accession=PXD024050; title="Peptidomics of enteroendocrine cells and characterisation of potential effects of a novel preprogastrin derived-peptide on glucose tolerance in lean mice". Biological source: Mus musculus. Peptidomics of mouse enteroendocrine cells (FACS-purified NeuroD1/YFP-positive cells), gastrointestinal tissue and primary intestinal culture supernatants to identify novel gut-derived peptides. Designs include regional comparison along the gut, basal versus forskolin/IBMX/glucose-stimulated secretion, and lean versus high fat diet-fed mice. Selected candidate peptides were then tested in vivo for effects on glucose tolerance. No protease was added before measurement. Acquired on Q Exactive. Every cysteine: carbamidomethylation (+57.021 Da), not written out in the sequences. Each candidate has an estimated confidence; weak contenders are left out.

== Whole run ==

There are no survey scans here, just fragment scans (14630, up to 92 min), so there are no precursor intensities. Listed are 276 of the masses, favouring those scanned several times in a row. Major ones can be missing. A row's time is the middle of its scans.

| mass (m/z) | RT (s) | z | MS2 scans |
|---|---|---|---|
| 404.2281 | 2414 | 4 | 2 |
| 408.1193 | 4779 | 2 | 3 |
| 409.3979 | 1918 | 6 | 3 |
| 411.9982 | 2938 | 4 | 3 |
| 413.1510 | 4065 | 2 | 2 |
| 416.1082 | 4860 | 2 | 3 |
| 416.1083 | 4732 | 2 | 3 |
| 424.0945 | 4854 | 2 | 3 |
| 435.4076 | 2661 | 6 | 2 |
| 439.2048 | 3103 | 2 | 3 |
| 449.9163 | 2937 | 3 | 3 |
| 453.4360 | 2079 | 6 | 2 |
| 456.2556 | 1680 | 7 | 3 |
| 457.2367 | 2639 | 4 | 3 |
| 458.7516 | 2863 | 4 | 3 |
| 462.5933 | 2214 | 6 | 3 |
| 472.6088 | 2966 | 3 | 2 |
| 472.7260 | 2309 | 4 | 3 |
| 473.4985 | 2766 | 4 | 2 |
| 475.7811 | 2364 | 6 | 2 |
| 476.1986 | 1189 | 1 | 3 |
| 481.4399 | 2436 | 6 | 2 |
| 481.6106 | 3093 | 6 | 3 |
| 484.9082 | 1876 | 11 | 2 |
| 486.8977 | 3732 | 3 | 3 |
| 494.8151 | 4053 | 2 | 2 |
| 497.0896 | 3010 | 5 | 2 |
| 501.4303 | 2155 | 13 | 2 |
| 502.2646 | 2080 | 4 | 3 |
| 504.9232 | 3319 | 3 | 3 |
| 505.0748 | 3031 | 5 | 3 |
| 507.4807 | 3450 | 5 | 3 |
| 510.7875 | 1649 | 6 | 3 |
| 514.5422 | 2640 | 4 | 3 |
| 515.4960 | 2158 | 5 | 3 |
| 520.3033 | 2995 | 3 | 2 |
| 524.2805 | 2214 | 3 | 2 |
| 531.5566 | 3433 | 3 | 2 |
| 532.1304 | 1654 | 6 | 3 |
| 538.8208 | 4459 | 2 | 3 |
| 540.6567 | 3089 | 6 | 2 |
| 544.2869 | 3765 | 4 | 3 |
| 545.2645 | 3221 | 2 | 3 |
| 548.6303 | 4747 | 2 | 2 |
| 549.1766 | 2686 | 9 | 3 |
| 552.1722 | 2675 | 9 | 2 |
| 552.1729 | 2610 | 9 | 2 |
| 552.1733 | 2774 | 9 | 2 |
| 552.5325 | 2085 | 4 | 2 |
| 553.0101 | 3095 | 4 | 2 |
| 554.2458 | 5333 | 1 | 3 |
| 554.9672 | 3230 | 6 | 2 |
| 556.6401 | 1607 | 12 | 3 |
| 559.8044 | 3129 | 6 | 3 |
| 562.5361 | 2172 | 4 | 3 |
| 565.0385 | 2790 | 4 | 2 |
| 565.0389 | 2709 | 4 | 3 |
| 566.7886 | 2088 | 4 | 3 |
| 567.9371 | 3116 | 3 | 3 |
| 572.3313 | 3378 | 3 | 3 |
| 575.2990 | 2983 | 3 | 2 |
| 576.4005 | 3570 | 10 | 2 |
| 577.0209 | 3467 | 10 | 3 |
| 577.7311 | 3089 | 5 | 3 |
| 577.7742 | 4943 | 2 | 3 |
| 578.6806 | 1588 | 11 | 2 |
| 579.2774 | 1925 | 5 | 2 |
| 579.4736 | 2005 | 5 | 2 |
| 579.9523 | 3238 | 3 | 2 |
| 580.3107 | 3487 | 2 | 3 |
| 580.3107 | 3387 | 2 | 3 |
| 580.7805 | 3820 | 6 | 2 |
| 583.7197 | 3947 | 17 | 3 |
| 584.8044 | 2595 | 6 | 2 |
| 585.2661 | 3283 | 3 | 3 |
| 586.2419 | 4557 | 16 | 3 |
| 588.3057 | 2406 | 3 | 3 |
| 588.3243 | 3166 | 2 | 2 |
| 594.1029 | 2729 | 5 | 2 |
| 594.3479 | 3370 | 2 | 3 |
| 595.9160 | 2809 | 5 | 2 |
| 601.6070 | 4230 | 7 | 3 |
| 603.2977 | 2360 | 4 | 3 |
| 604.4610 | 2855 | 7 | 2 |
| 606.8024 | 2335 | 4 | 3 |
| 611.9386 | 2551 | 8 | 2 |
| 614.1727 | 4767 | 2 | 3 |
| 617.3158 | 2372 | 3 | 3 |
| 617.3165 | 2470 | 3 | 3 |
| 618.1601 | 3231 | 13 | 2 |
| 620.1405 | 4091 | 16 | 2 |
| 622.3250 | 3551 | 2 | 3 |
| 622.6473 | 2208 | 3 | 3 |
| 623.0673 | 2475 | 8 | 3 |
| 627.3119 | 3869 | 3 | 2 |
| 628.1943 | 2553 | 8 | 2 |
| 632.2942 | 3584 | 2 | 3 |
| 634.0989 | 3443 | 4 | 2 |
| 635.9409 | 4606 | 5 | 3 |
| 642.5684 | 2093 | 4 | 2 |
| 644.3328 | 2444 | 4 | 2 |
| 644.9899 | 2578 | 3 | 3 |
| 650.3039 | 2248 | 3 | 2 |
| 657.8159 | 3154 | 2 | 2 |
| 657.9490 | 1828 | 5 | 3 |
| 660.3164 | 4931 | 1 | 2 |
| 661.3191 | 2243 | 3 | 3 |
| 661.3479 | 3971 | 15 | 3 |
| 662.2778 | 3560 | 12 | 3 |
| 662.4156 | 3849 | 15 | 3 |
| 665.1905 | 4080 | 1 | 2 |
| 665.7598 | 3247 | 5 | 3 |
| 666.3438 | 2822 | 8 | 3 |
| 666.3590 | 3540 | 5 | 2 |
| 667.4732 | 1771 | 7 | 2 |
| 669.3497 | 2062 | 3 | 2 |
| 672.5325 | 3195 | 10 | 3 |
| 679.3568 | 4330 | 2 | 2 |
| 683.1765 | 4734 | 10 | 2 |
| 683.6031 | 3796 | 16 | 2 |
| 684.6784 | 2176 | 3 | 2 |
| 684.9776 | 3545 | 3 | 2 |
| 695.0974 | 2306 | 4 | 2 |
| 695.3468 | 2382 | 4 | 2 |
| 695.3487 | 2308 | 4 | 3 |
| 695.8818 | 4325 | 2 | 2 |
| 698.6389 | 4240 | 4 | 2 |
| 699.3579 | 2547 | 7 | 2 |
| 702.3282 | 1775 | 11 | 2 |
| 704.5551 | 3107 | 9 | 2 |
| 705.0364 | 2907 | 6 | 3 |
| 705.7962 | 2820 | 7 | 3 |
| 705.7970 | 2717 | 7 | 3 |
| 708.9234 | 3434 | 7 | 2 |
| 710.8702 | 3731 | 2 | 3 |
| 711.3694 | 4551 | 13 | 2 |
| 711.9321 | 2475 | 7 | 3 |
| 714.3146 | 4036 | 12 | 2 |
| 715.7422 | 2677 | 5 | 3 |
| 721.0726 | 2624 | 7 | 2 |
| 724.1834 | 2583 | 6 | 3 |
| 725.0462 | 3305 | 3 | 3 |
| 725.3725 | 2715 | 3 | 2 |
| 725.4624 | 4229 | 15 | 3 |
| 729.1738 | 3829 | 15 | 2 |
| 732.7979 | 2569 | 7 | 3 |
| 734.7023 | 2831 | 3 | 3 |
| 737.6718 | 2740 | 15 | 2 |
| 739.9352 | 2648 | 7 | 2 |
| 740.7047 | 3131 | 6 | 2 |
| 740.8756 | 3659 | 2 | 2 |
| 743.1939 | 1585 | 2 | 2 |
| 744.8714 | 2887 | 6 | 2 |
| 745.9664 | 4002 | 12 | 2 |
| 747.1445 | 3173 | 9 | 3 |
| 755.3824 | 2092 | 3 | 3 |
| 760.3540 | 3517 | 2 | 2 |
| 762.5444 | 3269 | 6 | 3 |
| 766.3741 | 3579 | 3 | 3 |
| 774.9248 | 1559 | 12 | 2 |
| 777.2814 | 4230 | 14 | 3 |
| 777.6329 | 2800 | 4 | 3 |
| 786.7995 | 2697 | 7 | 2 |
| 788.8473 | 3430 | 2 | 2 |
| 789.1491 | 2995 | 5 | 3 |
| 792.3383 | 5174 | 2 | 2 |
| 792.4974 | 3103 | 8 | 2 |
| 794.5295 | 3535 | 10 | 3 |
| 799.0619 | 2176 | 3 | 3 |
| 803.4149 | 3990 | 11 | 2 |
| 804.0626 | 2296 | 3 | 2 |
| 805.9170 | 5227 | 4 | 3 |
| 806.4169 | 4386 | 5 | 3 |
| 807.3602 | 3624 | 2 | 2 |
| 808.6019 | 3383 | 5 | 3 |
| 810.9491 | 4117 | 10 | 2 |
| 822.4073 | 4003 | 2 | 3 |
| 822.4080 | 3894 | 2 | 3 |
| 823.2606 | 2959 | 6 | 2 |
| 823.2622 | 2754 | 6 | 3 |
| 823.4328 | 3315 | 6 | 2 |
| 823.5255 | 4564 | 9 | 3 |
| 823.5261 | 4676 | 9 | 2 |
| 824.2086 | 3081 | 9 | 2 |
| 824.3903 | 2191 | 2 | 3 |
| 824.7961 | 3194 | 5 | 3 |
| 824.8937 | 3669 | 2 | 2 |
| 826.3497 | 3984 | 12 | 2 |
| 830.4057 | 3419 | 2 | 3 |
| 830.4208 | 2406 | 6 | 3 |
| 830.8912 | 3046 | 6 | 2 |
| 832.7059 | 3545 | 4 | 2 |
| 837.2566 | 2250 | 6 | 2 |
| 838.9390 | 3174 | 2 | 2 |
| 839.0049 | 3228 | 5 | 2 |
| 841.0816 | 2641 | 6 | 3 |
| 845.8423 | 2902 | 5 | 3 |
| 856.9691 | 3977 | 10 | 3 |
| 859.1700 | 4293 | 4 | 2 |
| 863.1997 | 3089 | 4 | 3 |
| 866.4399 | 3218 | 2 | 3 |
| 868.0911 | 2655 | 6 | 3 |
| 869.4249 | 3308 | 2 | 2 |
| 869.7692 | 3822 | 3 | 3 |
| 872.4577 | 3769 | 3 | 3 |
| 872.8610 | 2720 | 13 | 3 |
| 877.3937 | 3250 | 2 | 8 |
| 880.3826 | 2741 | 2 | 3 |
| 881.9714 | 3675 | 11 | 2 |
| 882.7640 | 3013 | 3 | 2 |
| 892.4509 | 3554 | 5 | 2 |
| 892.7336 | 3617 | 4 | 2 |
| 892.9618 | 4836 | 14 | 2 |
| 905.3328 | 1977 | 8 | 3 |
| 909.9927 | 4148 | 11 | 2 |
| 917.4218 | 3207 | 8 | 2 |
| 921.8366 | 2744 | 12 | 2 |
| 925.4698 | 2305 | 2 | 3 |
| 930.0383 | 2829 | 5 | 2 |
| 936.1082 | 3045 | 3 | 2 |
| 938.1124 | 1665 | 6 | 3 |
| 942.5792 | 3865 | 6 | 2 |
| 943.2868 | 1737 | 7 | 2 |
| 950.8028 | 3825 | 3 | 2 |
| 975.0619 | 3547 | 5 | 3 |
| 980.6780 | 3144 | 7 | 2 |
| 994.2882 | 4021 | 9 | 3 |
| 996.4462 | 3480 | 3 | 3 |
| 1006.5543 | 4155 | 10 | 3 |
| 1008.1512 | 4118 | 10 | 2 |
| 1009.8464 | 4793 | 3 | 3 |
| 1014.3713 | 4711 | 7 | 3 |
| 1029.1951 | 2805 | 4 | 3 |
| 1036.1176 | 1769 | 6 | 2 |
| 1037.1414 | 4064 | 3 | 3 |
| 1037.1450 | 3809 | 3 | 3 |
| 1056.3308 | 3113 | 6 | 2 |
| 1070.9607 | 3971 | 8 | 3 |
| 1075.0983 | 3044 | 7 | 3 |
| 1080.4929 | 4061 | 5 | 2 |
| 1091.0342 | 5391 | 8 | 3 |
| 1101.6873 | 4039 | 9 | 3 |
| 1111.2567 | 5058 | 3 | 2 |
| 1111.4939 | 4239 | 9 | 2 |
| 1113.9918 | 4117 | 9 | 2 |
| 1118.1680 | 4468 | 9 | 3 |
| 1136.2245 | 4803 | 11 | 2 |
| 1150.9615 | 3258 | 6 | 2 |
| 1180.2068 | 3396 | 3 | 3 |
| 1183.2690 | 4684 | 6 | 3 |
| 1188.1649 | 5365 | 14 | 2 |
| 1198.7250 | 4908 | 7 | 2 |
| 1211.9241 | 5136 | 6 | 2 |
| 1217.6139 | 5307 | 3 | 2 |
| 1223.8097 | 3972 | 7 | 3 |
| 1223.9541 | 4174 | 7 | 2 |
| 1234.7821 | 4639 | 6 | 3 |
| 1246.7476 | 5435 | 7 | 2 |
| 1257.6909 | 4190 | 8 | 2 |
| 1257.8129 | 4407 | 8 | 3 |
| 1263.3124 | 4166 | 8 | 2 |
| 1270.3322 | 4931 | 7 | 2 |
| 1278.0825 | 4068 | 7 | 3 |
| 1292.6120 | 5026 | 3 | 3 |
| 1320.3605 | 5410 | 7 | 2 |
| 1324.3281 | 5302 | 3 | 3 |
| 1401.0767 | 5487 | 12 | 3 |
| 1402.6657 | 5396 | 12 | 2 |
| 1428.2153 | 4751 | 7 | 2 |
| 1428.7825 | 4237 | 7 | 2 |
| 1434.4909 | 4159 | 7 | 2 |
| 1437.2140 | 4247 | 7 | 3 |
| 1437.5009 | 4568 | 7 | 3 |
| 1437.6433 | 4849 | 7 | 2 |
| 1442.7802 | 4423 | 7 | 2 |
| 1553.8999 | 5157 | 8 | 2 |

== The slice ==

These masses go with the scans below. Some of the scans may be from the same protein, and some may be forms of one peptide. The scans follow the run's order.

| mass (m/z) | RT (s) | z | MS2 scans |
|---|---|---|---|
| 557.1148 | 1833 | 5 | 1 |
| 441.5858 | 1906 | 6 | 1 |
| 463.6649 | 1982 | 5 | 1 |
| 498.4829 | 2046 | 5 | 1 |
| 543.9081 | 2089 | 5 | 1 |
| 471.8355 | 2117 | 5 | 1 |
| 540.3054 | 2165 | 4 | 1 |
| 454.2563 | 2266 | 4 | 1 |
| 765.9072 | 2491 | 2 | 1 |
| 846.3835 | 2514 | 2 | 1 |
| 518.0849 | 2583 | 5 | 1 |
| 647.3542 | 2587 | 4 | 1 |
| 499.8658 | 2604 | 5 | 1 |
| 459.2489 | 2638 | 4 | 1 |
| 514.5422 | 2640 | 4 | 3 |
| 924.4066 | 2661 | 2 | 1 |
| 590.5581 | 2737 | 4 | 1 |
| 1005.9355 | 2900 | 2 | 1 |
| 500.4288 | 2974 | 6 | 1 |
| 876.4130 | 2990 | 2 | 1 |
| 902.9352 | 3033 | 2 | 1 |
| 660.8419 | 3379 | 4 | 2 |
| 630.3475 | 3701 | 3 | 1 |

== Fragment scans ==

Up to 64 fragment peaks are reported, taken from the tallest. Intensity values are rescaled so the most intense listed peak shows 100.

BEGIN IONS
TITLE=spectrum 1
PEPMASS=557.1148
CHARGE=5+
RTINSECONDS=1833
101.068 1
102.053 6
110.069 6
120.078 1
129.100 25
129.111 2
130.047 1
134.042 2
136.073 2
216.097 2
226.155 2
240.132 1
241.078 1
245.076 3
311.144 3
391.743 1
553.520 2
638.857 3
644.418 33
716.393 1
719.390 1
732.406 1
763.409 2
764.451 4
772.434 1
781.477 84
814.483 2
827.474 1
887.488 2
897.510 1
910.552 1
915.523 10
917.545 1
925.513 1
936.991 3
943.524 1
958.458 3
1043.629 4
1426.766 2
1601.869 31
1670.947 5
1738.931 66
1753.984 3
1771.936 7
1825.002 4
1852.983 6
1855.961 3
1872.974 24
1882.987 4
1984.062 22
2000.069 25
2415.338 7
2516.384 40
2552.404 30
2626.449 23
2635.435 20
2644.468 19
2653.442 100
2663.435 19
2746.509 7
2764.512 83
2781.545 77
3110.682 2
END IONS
Best hit: KTTTRKIVDGRVVSETNDTRVLRH
Confidence: 90%
Protein: Keratin, type I cytoskeletal 18 (Krt18, P05784) (or a close relative)
Labelled peaks:
110.07 H immonium
216.10 int. TN
553.52 p-H2O^5
763.41 y13++
764.45 y6-NH3
781.48 y6
827.47 b15-NH3++
943.52 b17++
1043.63 b9
1670.95 b15
1738.93 y15
1753.98 b16-H2O
1984.06 b18-NH3
2552.40 y22
2626.45 b23
2635.44 y23-H2O
2653.44 y23
2781.55 p

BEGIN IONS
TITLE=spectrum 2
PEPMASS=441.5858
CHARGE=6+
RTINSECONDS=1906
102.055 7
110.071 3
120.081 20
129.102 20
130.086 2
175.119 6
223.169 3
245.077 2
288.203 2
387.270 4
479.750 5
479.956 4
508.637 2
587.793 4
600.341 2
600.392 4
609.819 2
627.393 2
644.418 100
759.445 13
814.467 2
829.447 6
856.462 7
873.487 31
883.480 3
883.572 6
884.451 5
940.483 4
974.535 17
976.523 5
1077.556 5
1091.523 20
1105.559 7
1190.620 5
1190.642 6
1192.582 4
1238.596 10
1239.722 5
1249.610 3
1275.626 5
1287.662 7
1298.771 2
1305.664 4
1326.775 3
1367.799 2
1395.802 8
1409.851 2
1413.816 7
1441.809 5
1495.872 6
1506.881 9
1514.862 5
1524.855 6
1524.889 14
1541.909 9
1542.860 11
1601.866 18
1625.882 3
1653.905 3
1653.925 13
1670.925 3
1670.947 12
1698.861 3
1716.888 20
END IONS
Against scan 1, this peptide measures about 137.07 Da lighter. Recurring here: scan 1's b15. Shifted by that mass: scan 1's y6 to 644.42 (y5 here), y15 to 1601.87 (y14 here).
Best hit: KTTTRKIVDGRVVSETNDTRVLR
Confidence: 99%
Protein: Keratin, type I cytoskeletal 18 (Krt18, P05784) (or a close relative)
Labelled peaks:
102.06 E immonium
175.12 y1
288.20 y2
387.27 y3
627.39 y5-NH3
644.42 y5
759.45 y6
856.46 y7-NH3
873.49 y7
974.54 y8
1190.62 y10
1239.72 b11-NH3
1524.89 b14-NH3
1541.91 b14
1601.87 y14
1653.93 b15-NH3
1670.95 b15
1716.89 y15

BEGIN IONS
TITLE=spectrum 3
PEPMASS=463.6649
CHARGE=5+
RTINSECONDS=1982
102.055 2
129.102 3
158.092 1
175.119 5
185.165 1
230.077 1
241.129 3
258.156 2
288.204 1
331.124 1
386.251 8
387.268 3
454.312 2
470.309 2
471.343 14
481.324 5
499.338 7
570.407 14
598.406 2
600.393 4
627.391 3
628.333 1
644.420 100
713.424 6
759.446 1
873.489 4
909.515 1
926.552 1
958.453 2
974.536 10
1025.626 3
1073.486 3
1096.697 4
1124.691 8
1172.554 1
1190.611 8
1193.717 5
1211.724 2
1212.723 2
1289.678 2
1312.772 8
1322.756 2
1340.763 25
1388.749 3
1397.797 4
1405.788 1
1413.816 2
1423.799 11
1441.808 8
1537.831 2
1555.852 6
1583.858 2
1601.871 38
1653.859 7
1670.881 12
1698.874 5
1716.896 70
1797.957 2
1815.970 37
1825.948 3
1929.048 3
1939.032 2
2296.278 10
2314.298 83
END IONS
Relative to scan 2, the neutral mass is about 330.18 Da lighter. Shared peaks include scan 2's y3, y5, y6, y7, y8, y10, y14 and y15. Moved by the same mass: that scan's b14 to 1211.72 (b11 here), b15 to 1340.76 (b12 here).
Best hit: TRKIVDGRVVSETNDTRVLR
Confidence: 99%
Protein: Keratin, type I cytoskeletal 18 (Krt18, P05784) (or a close relative)
Labelled peaks:
102.06 E immonium
158.09 y1-NH3
175.12 y1
230.08 int. ND
241.13 b2-NH3
258.16 b2
288.20 y2
331.12 int. TND
386.25 b3
387.27 y3
470.31 int. TRVL
471.34 a4
481.32 b4-H2O
499.34 b4
570.41 a5
598.41 b5
627.39 y5-NH3
644.42 y5
713.42 b6
759.45 y6
873.49 y7
926.55 b8
974.54 y8
1025.63 b9
1096.70 a10
1124.69 b10
1190.61 y10
1193.72 b11-H2O
1211.72 b11
1212.72 b11 13C
1289.68 y11
1312.77 a12
1322.76 b12-H2O
1340.76 b12
1388.75 y12
1413.82 a13
1423.80 b13-H2O
1441.81 b13
1537.83 b14-H2O
1555.85 b14
1583.86 y14-H2O
1601.87 y14
1653.86 b15-NH3
1670.88 b15
1698.87 y15-H2O
1716.90 y15
1797.96 y16-H2O
1815.97 y16
1929.05 y17
2314.30 p

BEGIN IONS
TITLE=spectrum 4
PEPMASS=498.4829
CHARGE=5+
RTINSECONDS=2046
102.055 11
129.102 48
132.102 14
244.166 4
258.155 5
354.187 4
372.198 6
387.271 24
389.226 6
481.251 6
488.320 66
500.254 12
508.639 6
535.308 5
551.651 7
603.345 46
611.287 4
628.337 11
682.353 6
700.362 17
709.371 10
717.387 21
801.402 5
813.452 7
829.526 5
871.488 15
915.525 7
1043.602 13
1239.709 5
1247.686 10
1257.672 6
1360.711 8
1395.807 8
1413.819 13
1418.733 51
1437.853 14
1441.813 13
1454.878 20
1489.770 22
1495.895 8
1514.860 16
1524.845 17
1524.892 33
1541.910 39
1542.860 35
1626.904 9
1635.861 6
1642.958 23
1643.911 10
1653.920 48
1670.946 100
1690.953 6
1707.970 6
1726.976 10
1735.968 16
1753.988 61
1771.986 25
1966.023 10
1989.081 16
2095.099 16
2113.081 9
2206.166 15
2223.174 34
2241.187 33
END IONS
Compared with scan 2, the neutral mass is about 156.09 Da lighter. Shared peaks include that scan's b14 and b15. Shifted by that mass: scan 2's y5 to 488.32 (y4 here), y6 to 603.35 (y5 here), y7 to 717.39 (y6 here).
Best hit: KTTTRKIVDGRVVSETNDTRVL
Confidence: 90%
Protein: Keratin, type I cytoskeletal 18 (Krt18, P05784) (or a close relative)
Labelled peaks:
102.06 E immonium
132.10 y1
258.16 int. TR
387.27 y3
488.32 y4
603.35 y5
700.36 y6-NH3
717.39 y6
801.40 y7-NH3
829.53 b7
1239.71 b11-NH3
1437.85 b13-NH3
1454.88 b13
1524.89 b14-NH3
1541.91 b14
1642.96 a15
1653.92 b15-NH3
1670.95 b15
1753.99 b16-H2O
1771.99 b16
2241.19 b20-NH3

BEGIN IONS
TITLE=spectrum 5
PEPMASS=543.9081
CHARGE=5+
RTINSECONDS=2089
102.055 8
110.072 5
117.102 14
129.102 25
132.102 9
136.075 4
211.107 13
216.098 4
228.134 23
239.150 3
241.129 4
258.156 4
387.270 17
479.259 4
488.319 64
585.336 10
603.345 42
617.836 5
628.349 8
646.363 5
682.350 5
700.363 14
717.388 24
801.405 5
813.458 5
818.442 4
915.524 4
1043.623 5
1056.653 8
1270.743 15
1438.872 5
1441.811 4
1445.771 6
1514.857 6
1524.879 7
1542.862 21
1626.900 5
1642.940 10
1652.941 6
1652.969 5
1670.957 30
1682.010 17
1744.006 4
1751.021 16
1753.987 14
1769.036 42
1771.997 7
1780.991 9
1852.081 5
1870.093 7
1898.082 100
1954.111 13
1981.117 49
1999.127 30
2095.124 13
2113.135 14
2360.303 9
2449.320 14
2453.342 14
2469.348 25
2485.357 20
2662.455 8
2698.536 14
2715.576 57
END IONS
Relative to scan 4, the neutral mass is about 227.13 Da heavier. Recurring here: that scan's y1, y3, y4, y5 and y6. Moved by the same mass: scan 4's b7 to 1056.65 (b9 here), b13 to 1682.01 (b15 here), b14 to 1769.04 (b16 here), b15 to 1898.08 (b17 here), b16 to 1999.13 (b18 here).
Best hit: VQKTTTRKIVDGRVVSETNDTRVL
Confidence: 99%
Protein: Keratin, type I cytoskeletal 18 (Krt18, P05784) (or a close relative)
Labelled peaks:
102.06 E immonium
132.10 y1
211.11 b2-NH3
216.10 int. TN
228.13 b2
258.16 int. TR
387.27 y3
488.32 y4
585.34 y5-H2O
603.35 y5
700.36 y6-NH3
717.39 y6
801.41 y7-NH3
818.44 y7
1056.65 b9
1270.74 b11
1445.77 y13
1682.01 b15
1751.02 b16-H2O
1769.04 b16
1870.09 a17
1898.08 b17
1981.12 b18-H2O
1999.13 b18
2360.30 y21
2485.36 b22

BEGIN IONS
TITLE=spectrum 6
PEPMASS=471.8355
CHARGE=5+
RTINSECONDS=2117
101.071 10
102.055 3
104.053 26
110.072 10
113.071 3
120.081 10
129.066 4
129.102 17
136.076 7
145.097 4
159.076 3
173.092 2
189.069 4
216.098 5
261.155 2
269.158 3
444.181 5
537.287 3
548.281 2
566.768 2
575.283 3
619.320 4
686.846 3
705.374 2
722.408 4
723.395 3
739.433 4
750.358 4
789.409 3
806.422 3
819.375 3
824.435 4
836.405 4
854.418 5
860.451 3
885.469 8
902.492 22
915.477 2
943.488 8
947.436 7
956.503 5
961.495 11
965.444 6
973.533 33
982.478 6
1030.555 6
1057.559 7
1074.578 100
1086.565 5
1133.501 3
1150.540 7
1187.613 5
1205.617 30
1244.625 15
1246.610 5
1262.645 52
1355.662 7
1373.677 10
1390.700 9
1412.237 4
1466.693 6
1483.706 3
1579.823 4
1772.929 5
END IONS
Best hit: MGTNKFASQQGMTAYGTRRHL
Confidence: 99%
Protein: Calponin-1 (Cnn1, Q08091)
Labelled peaks:
101.07 Q immonium
104.05 M immonium
110.07 H immonium
120.08 F immonium
136.08 Y immonium
145.10 int. TA-CO
159.08 int. GT
173.09 int. TA
189.07 b2
216.10 int. TN
269.16 y2
566.77 b11-H2O++
686.85 y12-H2O++
722.41 y6-NH3
739.43 y6
750.36 b7
819.38 b8-H2O
885.47 y7-NH3
902.49 y7
947.44 b9-H2O
956.50 y8-NH3
965.44 b9
973.53 y8
1057.56 y9-NH3
1074.58 y9
1133.50 b11-NH3
1150.54 b11
1187.61 y10-H2O
1205.62 y10
1244.63 y11-H2O
1262.65 y11
1373.68 y12-NH3
1390.70 y12

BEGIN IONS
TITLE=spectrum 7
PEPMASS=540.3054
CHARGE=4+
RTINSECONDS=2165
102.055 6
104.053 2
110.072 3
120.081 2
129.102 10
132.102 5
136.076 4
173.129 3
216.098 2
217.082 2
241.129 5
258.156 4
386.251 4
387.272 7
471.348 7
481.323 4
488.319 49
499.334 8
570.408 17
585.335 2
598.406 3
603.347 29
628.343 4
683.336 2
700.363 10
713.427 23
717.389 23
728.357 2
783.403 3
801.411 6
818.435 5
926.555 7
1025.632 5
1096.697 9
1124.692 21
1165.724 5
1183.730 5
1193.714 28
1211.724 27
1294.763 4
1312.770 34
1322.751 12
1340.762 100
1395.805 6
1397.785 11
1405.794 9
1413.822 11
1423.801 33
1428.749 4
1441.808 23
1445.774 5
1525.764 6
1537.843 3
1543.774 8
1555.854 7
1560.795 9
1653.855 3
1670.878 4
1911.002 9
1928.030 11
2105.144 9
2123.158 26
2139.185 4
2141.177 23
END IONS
Compared with scan 3, the neutral mass is about 156.10 Da lighter. The peaks in common include that scan's b8, b9, b10, b11, b12, b13, b14 and b15. Moved by the same mass: scan 3's y5 to 488.32 (y4 here), y6 to 603.35 (y5 here), y7 to 717.39 (y6 here), y8 to 818.44 (y7 here), y14 to 1445.77 (y13 here).
Best hit: TRKIVDGRVVSETNDTRVL
Confidence: 99%
Protein: Keratin, type I cytoskeletal 18 (Krt18, P05784) (or a close relative)
Labelled peaks:
102.06 E immonium
132.10 y1
216.10 int. TN
217.08 int. SE
241.13 b2-NH3
258.16 b2
386.25 b3
387.27 y3
481.32 b4-H2O
488.32 y4
499.33 b4
570.41 a5
585.34 y5-H2O
598.41 b5
603.35 y5
700.36 y6-NH3
713.43 b6
717.39 y6
801.41 y7-NH3
818.44 y7
926.56 b8
1025.63 b9
1096.70 a10
1124.69 b10
1183.73 a11
1193.71 b11-H2O
1211.72 b11
1312.77 a12
1322.75 b12-H2O
1340.76 b12
1413.82 a13
1423.80 b13-H2O
1428.75 y13-NH3
1441.81 b13
1445.77 y13
1537.84 b14-H2O
1543.77 y14-NH3
1555.85 b14
1560.80 y14
1653.86 b15-NH3
1670.88 b15
1911.00 b17-NH3
1928.03 b17

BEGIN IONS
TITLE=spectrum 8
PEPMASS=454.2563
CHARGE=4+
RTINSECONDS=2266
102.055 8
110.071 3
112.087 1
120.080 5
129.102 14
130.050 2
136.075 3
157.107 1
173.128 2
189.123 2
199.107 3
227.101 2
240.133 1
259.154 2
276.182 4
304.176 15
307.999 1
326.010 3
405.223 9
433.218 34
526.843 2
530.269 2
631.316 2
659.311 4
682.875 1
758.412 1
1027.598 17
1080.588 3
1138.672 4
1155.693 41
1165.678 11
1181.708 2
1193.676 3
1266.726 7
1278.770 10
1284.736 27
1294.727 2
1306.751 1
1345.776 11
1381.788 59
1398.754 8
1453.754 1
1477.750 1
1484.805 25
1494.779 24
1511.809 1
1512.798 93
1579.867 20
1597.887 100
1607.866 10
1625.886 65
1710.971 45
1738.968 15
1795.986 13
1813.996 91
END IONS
Best hit: RFEPEKLREGRNIIG
Confidence: 99%
Protein: Calponin-1 (Cnn1, Q08091)
Labelled peaks:
102.06 E immonium
112.09 R-NH3 immonium
120.08 F immonium
189.12 y2
199.11 int. EP-CO
227.10 int. EP
276.18 a2
304.18 b2
405.22 a3
433.22 b3
530.27 b4
631.32 a5
659.31 b5
758.41 y7
1027.60 y9
1138.67 y10-NH3
1155.69 y10
1266.73 y11-H2O
1284.74 y11
1381.79 y12
1398.75 b11
1484.81 a12
1494.78 b12-H2O
1512.80 b12
1597.89 a13
1607.87 b13-H2O
1625.89 b13
1710.97 a14
1738.97 b14
1814.00 p

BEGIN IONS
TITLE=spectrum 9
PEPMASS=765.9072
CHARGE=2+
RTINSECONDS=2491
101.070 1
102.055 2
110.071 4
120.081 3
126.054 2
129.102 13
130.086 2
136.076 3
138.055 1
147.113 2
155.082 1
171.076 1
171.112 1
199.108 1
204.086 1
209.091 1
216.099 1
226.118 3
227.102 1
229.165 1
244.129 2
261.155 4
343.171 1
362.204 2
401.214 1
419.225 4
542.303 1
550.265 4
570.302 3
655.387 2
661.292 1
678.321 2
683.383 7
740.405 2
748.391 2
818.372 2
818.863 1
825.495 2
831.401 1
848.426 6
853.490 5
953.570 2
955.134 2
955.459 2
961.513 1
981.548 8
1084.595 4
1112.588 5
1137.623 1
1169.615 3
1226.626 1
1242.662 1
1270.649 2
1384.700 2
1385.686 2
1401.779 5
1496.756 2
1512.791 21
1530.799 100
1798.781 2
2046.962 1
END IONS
Best hit: EGRNIIGLQMGTNK
Confidence: 99%
Protein: Calponin-1 (Cnn1, Q08091)
Labelled peaks:
101.07 Q immonium
102.06 a1
129.10 y1-H2O
130.09 y1-NH3
147.11 y1
244.13 y2-NH3
261.16 y2
343.17 b3
362.20 y3
401.21 y4-H2O
419.23 y4
542.30 a5
550.27 y5
570.30 b5
655.39 a6
661.29 y6-NH3
678.32 y6
683.38 b6
740.41 b7
825.50 a8
831.40 y8-NH3
848.43 y8
853.49 b8
961.51 y9
981.55 b9
1084.60 a10
1112.59 b10
1169.62 b11
1242.66 a12
1270.65 b12
1384.70 b13
1530.80 p

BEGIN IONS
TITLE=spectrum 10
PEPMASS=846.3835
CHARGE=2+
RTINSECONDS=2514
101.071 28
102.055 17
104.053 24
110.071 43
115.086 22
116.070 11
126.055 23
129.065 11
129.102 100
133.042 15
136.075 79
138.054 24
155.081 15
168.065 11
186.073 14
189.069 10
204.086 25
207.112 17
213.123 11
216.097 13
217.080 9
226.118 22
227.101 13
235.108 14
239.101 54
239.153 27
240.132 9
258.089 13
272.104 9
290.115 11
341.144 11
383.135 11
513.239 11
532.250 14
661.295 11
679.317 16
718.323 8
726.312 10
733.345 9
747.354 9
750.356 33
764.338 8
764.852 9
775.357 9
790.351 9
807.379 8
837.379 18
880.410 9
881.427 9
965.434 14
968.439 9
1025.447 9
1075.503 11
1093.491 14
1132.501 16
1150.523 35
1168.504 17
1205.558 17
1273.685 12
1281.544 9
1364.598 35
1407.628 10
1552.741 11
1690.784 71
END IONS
Relative to scan 6, this peptide measures about 663.39 Da lighter. The peaks in common include that scan's b2, b7, b9 and b11. Moved by the same mass: that scan's y7 to 239.10 (y2 here).
Best hit: MGTNKFASQQGMTAYG
Confidence: 99%
Protein: Calponin-1 (Cnn1, Q08091)
Labelled peaks:
101.07 Q immonium
104.05 M immonium
136.08 Y immonium
189.07 b2
239.10 y2
272.10 b3-H2O
290.12 b3
532.25 b5
679.32 b6
718.32 b14-H2O++
750.36 b7
837.38 b8
965.43 b9
1075.50 b10-H2O
1093.49 b10
1132.50 b11-H2O
1150.52 b11
1281.54 b12
1364.60 b13-H2O

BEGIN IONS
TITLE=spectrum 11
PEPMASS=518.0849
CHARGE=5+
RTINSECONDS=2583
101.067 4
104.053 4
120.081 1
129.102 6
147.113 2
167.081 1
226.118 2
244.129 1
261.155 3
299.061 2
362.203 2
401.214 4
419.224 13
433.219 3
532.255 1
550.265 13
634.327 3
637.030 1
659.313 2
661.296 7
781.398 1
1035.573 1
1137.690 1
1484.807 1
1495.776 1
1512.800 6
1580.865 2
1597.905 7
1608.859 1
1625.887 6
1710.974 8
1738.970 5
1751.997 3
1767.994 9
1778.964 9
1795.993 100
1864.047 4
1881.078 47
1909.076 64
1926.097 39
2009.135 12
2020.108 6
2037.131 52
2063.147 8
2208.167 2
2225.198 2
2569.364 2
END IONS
Relative to scan 8, the neutral mass is about 772.39 Da heavier. Shared peaks include scan 8's b3, b5, b12, b13 and b14.
Best hit: RFEPEKLREGRNIIGLQMGTNK
Confidence: 99%
Protein: Calponin-1 (Cnn1, Q08091)
Labelled peaks:
104.05 M immonium
120.08 F immonium
129.10 y1-H2O
147.11 y1
244.13 y2-NH3
261.16 y2
362.20 y3
401.21 y4-H2O
419.22 y4
433.22 b3
532.26 y5-H2O
550.27 y5
637.03 b16+++
659.31 b5
661.30 y6-NH3
1484.81 a12
1495.78 b12-NH3
1512.80 b12
1608.86 b13-NH3
1625.89 b13
1710.97 a14
1738.97 b14
1767.99 a15
1778.96 b15-NH3
1795.99 b15
1881.08 a16
1909.08 b16
2009.14 a17
2020.11 b17-NH3
2037.13 b17
2208.17 b19-NH3
2225.20 b19

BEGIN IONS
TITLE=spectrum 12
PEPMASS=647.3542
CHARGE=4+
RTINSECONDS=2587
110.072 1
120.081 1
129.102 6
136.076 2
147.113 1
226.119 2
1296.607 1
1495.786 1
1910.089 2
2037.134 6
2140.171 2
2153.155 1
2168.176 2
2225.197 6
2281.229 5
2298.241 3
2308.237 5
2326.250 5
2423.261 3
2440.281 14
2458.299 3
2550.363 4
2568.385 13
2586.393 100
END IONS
The same neutral mass as scan 11, in a different charge state and at about the same time. Recurring here: that scan's b17, b19 and y1.
Best hit: RFEPEKLREGRNIIGLQMGTNK
Confidence: 60%
Protein: Calponin-1 (Cnn1, Q08091), if the peptide is right
Labelled peaks:
120.08 F immonium
129.10 y1-H2O
147.11 y1
1495.79 b12-NH3
1910.09 y17-H2O
2037.13 b17
2140.17 a18
2168.18 b18
2225.20 b19
2298.24 a20
2308.24 b20-H2O
2326.25 b20
2423.26 b21-NH3
2440.28 b21
2586.39 p

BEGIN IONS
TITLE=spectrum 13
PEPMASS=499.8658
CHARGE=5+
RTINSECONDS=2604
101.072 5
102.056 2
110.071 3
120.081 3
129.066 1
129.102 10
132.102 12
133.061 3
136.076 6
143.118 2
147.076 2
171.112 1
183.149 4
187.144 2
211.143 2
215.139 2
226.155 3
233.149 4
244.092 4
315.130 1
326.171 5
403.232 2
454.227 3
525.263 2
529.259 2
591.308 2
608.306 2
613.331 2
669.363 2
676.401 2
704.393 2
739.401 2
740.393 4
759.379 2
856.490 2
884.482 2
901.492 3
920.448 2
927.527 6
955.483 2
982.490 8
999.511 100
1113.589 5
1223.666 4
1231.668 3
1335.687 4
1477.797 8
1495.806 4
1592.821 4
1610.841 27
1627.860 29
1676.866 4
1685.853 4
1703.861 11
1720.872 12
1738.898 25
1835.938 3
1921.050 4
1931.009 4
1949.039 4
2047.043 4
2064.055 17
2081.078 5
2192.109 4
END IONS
Best hit: GTRRHLYDPKLGTDQPLDQATI
Confidence: 99%
Protein: Calponin-1 (Cnn1, Q08091)
Labelled peaks:
101.07 Q immonium
110.07 H immonium
132.10 y1
136.08 Y immonium
143.12 int. LG-CO
171.11 int. LG
183.15 int. PL-CO
211.14 int. PL
215.14 y2-H2O
226.16 int. PK
233.15 y2
244.09 int. DQ
315.13 int. DQA
326.17 int. PLD
454.23 int. DQPL
525.26 int. PLDQA
529.26 y5-H2O
591.31 b5-NH3
669.36 b11++
704.39 b6-NH3
739.40 y7-H2O
740.39 y7-NH3
856.49 a7
884.48 b7
982.49 b8-NH3
999.51 b8
1477.80 b13-H2O
1495.81 b13
1592.82 b14-H2O
1610.84 b14
1720.87 b15-H2O
1738.90 b15
1835.94 b16
1931.01 b17-H2O
1949.04 b17
2047.04 b18-NH3
2064.06 b18
2192.11 b19

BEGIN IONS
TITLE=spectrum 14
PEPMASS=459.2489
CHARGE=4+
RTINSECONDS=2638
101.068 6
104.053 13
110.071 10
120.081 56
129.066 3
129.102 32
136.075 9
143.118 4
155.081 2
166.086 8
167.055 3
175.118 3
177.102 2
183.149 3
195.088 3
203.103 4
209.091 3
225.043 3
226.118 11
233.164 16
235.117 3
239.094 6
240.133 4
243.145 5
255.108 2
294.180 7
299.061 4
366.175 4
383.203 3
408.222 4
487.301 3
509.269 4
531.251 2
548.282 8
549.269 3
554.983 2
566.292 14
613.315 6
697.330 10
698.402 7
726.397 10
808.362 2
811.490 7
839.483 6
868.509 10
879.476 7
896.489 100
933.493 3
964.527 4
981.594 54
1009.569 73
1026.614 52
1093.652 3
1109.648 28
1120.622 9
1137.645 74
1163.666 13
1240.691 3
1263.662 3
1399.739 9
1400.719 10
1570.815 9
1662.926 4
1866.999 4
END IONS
Best hit: REGRNIIGLQMGTNKF
Confidence: 99%
Protein: Calponin-1 (Cnn1, Q08091)
Labelled peaks:
104.05 M immonium
120.08 F immonium
166.09 y1
243.15 int. NK
294.18 y2
408.22 y3
509.27 y4
548.28 y5-H2O
549.27 y5-NH3
566.29 y5
613.32 b5
697.33 y6
698.40 a6
726.40 b6
808.36 y7-NH3
811.49 a7
839.48 b7
879.48 b8-NH3
1109.65 a10
1120.62 b10-NH3
1137.65 b10

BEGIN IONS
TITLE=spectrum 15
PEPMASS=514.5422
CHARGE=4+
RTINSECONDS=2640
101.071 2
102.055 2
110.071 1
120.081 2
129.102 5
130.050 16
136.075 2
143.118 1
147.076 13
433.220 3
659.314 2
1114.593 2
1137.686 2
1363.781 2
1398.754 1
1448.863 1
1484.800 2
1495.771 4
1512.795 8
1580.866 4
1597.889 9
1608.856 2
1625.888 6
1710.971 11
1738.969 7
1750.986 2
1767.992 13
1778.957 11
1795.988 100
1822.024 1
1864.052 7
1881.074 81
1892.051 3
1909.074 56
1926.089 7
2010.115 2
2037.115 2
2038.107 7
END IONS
Against scan 8, the neutral mass is about 241.14 Da heavier. Recurring here: scan 8's b3, b5, b11, b12, b13 and b14.
Best hit: RFEPEKLREGRNIIGLQ
Confidence: 99%
Protein: Calponin-1 (Cnn1, Q08091)
Labelled peaks:
101.07 Q immonium
102.06 E immonium
120.08 F immonium
130.05 y1-NH3
147.08 y1
433.22 b3
659.31 b5
1398.75 b11
1484.80 a12
1495.77 b12-NH3
1512.80 b12
1597.89 a13
1608.86 b13-NH3
1625.89 b13
1710.97 a14
1738.97 b14
1767.99 a15
1778.96 b15-NH3
1795.99 b15
1881.07 a16
1892.05 b16-NH3
1909.07 b16

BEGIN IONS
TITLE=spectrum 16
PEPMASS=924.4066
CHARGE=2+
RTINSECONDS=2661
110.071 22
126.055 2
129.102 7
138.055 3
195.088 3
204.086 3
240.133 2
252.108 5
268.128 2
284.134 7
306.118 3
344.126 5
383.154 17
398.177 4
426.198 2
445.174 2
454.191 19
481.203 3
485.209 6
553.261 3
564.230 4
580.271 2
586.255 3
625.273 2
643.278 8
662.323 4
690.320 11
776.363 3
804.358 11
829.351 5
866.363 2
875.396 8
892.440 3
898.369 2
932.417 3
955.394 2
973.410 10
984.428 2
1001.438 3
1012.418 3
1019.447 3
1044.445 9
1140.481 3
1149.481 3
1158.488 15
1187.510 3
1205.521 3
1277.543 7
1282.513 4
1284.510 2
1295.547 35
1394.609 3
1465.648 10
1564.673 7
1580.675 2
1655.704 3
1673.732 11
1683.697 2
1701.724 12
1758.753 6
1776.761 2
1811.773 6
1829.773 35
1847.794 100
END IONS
Best hit: [Gln->pyro-Glu]-QGVDAVHNAGSWGTSGGHGA
Confidence: 99%
Protein: Dermokine (Dmkn, Q6P253)
Labelled peaks:
110.07 H immonium
195.09 int. GH
240.13 a3
252.11 int. HN
268.13 b3
284.13 y3
383.15 b4
398.18 y5
426.20 a5
454.19 b5
485.21 y6
553.26 b6
586.26 y7
625.27 y8-H2O
643.28 y8
662.32 a7
690.32 b7
776.36 a8
804.36 b8
829.35 y9
875.40 b9
898.37 y10-H2O
932.42 b10
955.39 y11-H2O
973.41 y11
1001.44 b11-H2O
1019.45 b11
1044.45 y12
1140.48 y13-H2O
1158.49 y13
1187.51 b12-H2O
1205.52 b12
1277.54 y14-H2O
1295.55 y14
1394.61 y15
1465.65 y16
1564.67 b17
1580.68 y17
1673.73 a18
1701.72 b18
1758.75 b19
1847.79 p

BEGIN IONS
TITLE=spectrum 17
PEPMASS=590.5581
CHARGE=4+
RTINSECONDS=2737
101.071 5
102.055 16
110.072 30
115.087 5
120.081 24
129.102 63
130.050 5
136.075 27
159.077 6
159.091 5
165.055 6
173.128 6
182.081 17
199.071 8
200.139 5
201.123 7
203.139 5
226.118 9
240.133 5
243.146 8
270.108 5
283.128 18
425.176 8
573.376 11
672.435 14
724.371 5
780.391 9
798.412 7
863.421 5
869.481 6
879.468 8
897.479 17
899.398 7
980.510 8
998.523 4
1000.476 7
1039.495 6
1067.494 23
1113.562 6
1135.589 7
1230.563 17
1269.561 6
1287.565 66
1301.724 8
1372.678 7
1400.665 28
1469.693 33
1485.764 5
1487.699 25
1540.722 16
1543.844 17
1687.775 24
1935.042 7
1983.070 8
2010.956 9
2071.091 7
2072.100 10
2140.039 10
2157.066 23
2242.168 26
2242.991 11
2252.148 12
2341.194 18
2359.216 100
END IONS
Best hit: [Acetyl]-SSAHFNRGPAYGLSAEVKNKLA
Confidence: 99%
Protein: Calponin-1 (Cnn1, Q08091)
Labelled peaks:
102.06 a1
110.07 H immonium
120.08 F immonium
130.05 b1
136.08 Y immonium
159.08 int. SA
173.13 int. LS-CO
199.07 b2-H2O
201.12 int. LS
203.14 y2
226.12 int. GPA
243.15 int. KN
270.11 b3-H2O
425.18 b4
573.38 y5
672.44 y6
899.40 b8
1067.49 b10
1135.59 b21++
1230.56 b11
1269.56 b12-H2O
1287.57 b12
1372.68 a13
1400.67 b13
1469.69 b14-H2O
1487.70 b14
1540.72 b15-H2O
1687.78 b16
1935.04 y18
2010.96 b19-H2O
2072.10 y19
2140.04 b20-NH3
2157.07 b20
2252.15 b21-H2O
2359.22 p

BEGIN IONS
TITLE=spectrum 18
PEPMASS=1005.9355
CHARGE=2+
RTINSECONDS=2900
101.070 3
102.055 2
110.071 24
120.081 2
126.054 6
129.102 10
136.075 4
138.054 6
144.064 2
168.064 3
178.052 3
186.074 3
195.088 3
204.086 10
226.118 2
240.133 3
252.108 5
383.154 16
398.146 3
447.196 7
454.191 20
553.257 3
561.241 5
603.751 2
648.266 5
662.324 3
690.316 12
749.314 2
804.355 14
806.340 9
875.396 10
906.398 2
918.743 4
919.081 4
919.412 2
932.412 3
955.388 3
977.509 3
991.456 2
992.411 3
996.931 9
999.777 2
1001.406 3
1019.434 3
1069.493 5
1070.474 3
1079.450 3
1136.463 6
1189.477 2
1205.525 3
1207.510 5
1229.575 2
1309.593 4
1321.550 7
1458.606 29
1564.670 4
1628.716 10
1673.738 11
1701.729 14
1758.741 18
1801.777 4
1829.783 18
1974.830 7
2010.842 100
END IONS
Relative to scan 16, this peptide measures about 163.06 Da heavier. Shared peaks include that scan's b8, b9, b10, b11, b12, b17, b18 and b19. Shifted by that mass: scan 16's y3 to 447.20 (y4 here), y5 to 561.24 (y6 here), y6 to 648.27 (y7 here), y7 to 749.31 (y8 here), y8 to 806.34 (y9 here).
Best hit: [Gln->pyro-Glu]-QGVDAVHNAGSWGTSGGHGAY
Confidence: 99%
Protein: Dermokine (Dmkn, Q6P253)
Labelled peaks:
101.07 Q immonium
110.07 H immonium
136.08 Y immonium
195.09 int. GH
240.13 a3
252.11 int. HN
383.15 b4
447.20 y4
454.19 b5
553.26 b6
561.24 y6
648.27 y7
662.32 a7
690.32 b7
749.31 y8
804.36 b8
806.34 y9
875.40 b9
906.40 b20-H2O++
932.41 b10
991.46 a11
992.41 y10
996.93 p-H2O++
1019.43 b11
1079.45 y11
1136.46 y12
1205.53 b12
1207.51 y13
1321.55 y14
1458.61 y15
1564.67 b17
1628.72 y17
1673.74 a18
1701.73 b18
1758.74 b19
1829.78 b20

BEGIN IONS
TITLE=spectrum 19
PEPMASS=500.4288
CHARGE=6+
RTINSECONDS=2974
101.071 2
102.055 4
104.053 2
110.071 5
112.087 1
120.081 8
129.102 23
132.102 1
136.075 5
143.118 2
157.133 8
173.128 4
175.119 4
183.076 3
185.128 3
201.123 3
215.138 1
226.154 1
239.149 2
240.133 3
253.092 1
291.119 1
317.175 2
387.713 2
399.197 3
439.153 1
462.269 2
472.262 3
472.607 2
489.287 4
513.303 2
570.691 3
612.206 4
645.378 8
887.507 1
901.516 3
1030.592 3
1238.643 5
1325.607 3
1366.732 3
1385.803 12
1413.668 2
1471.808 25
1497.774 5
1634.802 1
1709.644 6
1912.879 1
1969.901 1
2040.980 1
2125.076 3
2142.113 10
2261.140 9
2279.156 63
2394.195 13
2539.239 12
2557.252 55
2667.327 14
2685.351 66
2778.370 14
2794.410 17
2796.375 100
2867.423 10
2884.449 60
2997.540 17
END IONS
Best hit: LAQKYDHQREQELREWIEGVTGRR
Confidence: 99%
Protein: Calponin-1 (Cnn1, Q08091)
Labelled peaks:
101.07 Q immonium
102.06 E immonium
110.07 H immonium
112.09 R-NH3 immonium
136.08 Y immonium
157.13 a2
173.13 int. VT-CO
175.12 y1
185.13 b2
201.12 int. VT
253.09 int. DH
387.71 y7++
472.26 y4-NH3
489.29 y4
645.38 y6
887.51 y8
1471.81 y12
2125.08 y17-NH3
2142.11 y17
2261.14 y18-H2O
2279.16 y18
2394.20 y19
2539.24 y20-H2O
2557.25 y20
2667.33 b22
2685.35 y21
2796.38 y22-NH3
2867.42 y23-NH3
2884.45 y23
2997.54 p

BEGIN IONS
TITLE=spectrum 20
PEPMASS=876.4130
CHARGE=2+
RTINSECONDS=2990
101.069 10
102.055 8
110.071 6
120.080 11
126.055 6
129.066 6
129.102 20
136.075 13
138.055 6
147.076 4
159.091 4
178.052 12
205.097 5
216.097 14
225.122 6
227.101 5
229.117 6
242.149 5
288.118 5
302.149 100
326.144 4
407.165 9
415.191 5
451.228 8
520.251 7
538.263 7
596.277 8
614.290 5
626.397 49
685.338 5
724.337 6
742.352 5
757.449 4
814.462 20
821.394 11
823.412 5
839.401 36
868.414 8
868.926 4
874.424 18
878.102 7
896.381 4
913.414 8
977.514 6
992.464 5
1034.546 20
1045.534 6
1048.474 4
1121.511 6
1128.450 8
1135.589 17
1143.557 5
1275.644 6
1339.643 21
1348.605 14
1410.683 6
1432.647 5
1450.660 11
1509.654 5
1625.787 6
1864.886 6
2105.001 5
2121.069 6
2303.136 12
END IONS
Best hit: GSQGGAGVQGNPGPQGTPW
Confidence: 90%
Protein: Dermokine (Dmkn, Q6P253)
Labelled peaks:
159.09 W immonium
205.10 y1
302.15 y2
326.14 int. GNPG
538.26 int. PGPQGT
596.28 b8-H2O
614.29 b8
685.34 y6
724.34 b9-H2O
742.35 b9
821.39 y8-H2O
839.40 y8
896.38 b11-NH3
913.41 b11
992.46 b12-H2O
1121.51 y11-NH3
1348.61 y14-NH3
1432.65 b17-H2O
1450.66 b17

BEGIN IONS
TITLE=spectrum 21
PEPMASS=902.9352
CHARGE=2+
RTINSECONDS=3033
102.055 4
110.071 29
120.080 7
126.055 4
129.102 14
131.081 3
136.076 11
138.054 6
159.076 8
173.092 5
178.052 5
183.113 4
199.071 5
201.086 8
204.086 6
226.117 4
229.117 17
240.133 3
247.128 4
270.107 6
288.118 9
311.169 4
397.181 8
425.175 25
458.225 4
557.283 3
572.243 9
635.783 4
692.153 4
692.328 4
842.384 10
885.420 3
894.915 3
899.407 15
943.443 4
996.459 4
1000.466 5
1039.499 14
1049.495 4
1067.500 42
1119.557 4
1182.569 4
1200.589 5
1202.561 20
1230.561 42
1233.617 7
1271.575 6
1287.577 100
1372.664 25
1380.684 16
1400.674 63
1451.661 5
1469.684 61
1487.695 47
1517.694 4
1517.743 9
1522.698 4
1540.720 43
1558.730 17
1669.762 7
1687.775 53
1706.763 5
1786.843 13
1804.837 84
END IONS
Against scan 17, the neutral mass is about 554.35 Da lighter. The peaks in common include scan 17's b4, b8, b10, b11, b12, b13, b14 and b16. Moved by the same mass: scan 17's y18 to 1380.68 (y13 here), y19 to 1517.74 (y14 here).
Best hit: [Acetyl]-SSAHFNRGPAYGLSAEV
Confidence: 99%
Protein: Calponin-1 (Cnn1, Q08091)
Labelled peaks:
102.06 a1
110.07 H immonium
120.08 F immonium
131.08 int. SA-CO
136.08 Y immonium
159.08 int. SA
173.09 int. AE-CO
199.07 b2-H2O
201.09 int. AE
226.12 int. GPA
229.12 y2-H2O
247.13 y2
270.11 b3-H2O
288.12 b3
397.18 a4
425.18 b4
572.24 b5
635.78 b12-NH3++
692.33 b13-NH3++
842.38 b7
899.41 b8
996.46 b9
1039.50 a10
1049.50 b10-H2O
1067.50 b10
1202.56 a11
1230.56 b11
1233.62 y12
1287.58 b12
1372.66 a13
1380.68 y13
1400.67 b13
1469.68 b14-H2O
1487.70 b14
1517.74 y14
1540.72 b15-H2O
1558.73 b15
1669.76 b16-H2O
1687.78 b16

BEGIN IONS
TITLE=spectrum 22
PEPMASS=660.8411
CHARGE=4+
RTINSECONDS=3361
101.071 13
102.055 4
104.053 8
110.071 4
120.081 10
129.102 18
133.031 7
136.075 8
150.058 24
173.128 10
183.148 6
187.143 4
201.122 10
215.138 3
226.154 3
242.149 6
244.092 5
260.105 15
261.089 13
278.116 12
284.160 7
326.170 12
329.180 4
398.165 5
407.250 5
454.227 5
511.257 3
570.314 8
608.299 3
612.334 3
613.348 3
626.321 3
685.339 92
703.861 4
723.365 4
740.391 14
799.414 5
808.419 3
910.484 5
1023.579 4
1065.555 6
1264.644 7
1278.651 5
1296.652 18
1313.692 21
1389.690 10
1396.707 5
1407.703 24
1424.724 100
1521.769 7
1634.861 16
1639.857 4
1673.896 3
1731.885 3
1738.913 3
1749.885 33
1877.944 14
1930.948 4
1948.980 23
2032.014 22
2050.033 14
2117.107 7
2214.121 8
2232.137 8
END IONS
Best hit: RHLYDPKLGTDQPLDQATISLQM
Confidence: 99%
Protein: Calponin-1 (Cnn1, Q08091)
Labelled peaks:
101.07 Q immonium
104.05 M immonium
110.07 H immonium
136.08 Y immonium
150.06 y1
173.13 int. IS-CO
187.14 int. TI-CO
201.12 int. IS
215.14 int. TI
226.15 int. PK
242.15 int. LQ
244.09 int. DQ
260.11 y2-H2O
261.09 y2-NH3
278.12 y2
326.17 int. PLD
329.18 int. SLQ
407.25 b3
454.23 int. DQPL
570.31 b4
612.33 int. PKLGTD
685.34 b5
703.86 b12-H2O++
910.48 b7
1023.58 b8
1278.65 b11-H2O
1407.70 b12-NH3
1424.72 b12
1521.77 b13
1634.86 b14
1731.89 b15-H2O
1749.89 b15
1877.94 b16
1948.98 b17
2032.01 b18-H2O
2050.03 b18
2232.14 b20-H2O

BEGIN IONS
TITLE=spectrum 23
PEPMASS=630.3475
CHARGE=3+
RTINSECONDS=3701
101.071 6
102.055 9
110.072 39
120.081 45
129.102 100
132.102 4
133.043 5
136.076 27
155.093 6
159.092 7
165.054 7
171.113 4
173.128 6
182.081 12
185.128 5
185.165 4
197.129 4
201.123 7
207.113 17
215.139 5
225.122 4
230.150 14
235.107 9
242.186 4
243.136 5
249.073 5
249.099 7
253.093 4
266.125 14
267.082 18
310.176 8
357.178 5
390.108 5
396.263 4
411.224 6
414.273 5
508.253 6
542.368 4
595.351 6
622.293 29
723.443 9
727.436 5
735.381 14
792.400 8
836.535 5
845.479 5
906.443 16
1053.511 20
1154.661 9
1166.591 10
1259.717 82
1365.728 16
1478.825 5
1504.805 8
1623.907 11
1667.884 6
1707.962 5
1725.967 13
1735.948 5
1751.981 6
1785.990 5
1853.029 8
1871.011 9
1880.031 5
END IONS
Best hit: HQLENIGNFIKAITKY
Confidence: 99%
Protein: Calponin-1 (Cnn1, Q08091)
Labelled peaks:
101.07 Q immonium
102.06 E immonium
110.07 H immonium
120.08 F immonium
136.08 Y immonium
171.11 int. IG
182.08 y1
185.13 int. AI
197.13 int. IT-H2O
215.14 int. IT
225.12 int. LE-H2O
230.15 int. TK
242.19 int. IK
243.14 int. LE
249.10 b2-NH3
266.13 b2
310.18 y2
357.18 int. LEN
411.22 y3
414.27 int. KAIT
508.25 b4
595.35 y5
622.29 b5
723.44 y6
735.38 b6
792.40 b7
836.54 y7
845.48 b15-H2O++
906.44 b8
1053.51 b9
1154.66 y10
1166.59 b10
1365.73 b12
1478.83 b13
1623.91 y14
1707.96 b15
1751.98 y15

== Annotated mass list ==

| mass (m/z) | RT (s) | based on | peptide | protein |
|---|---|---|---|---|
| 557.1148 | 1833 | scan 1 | KTTTRKIVDGRVVSETNDTRVLRH | Krt18 (or a close relative) |
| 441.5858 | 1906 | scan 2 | KTTTRKIVDGRVVSETNDTRVLR | Krt18 (or a close relative) |
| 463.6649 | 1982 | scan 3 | TRKIVDGRVVSETNDTRVLR | Krt18 (or a close relative) |
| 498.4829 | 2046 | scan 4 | KTTTRKIVDGRVVSETNDTRVL | Krt18 (or a close relative) |
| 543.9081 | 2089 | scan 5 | VQKTTTRKIVDGRVVSETNDTRVL | Krt18 (or a close relative) |
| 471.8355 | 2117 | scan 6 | MGTNKFASQQGMTAYGTRRHL | Cnn1 |
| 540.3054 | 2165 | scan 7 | TRKIVDGRVVSETNDTRVL | Krt18 (or a close relative) |
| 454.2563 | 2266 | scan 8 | RFEPEKLREGRNIIG | Cnn1 |
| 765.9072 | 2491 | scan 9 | EGRNIIGLQMGTNK | Cnn1 |
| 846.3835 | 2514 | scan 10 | MGTNKFASQQGMTAYG | Cnn1 |
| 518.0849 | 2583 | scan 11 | RFEPEKLREGRNIIGLQMGTNK | Cnn1 |
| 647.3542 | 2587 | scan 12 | RFEPEKLREGRNIIGLQMGTNK (uncertain) | Cnn1, if the peptide is right |
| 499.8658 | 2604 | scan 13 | GTRRHLYDPKLGTDQPLDQATI | Cnn1 |
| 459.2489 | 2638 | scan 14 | REGRNIIGLQMGTNKF | Cnn1 |
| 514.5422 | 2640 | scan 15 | RFEPEKLREGRNIIGLQ | Cnn1 |
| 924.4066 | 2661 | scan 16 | [Gln->pyro-Glu]-QGVDAVHNAGSWGTSGGHGA | Dmkn |
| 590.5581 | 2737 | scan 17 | [Acetyl]-SSAHFNRGPAYGLSAEVKNKLA | Cnn1 |
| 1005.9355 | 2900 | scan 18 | [Gln->pyro-Glu]-QGVDAVHNAGSWGTSGGHGAY | Dmkn |
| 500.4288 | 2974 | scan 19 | LAQKYDHQREQELREWIEGVTGRR | Cnn1 |
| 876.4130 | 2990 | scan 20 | GSQGGAGVQGNPGPQGTPW | Dmkn |
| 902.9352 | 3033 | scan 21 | [Acetyl]-SSAHFNRGPAYGLSAEV | Cnn1 |
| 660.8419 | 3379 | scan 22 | RHLYDPKLGTDQPLDQATISLQM | Cnn1 |
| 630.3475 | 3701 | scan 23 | HQLENIGNFIKAITKY | Cnn1 |

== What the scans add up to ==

- Scans 1, 2, 3, 4, 5 and 7: 6 peptides of Keratin, type I cytoskeletal 18 (Krt18, P05784). These scans cover residues 398-423 of its 423 residues.
- Scans 6, 8, 9, 10, 11, 13, 14, 15, 17, 19, 21, 22 and 23: 13 peptides of Calponin-1 (Cnn1, Q08091). These scans cover residues 2-45, 83-98 and 151-208 of its 297 residues. Scan 12 may belong here too.
- Scans 16, 18 and 20: 3 peptides of Dermokine (Dmkn, Q6P253). These scans cover residues 115-154 of its 517 residues.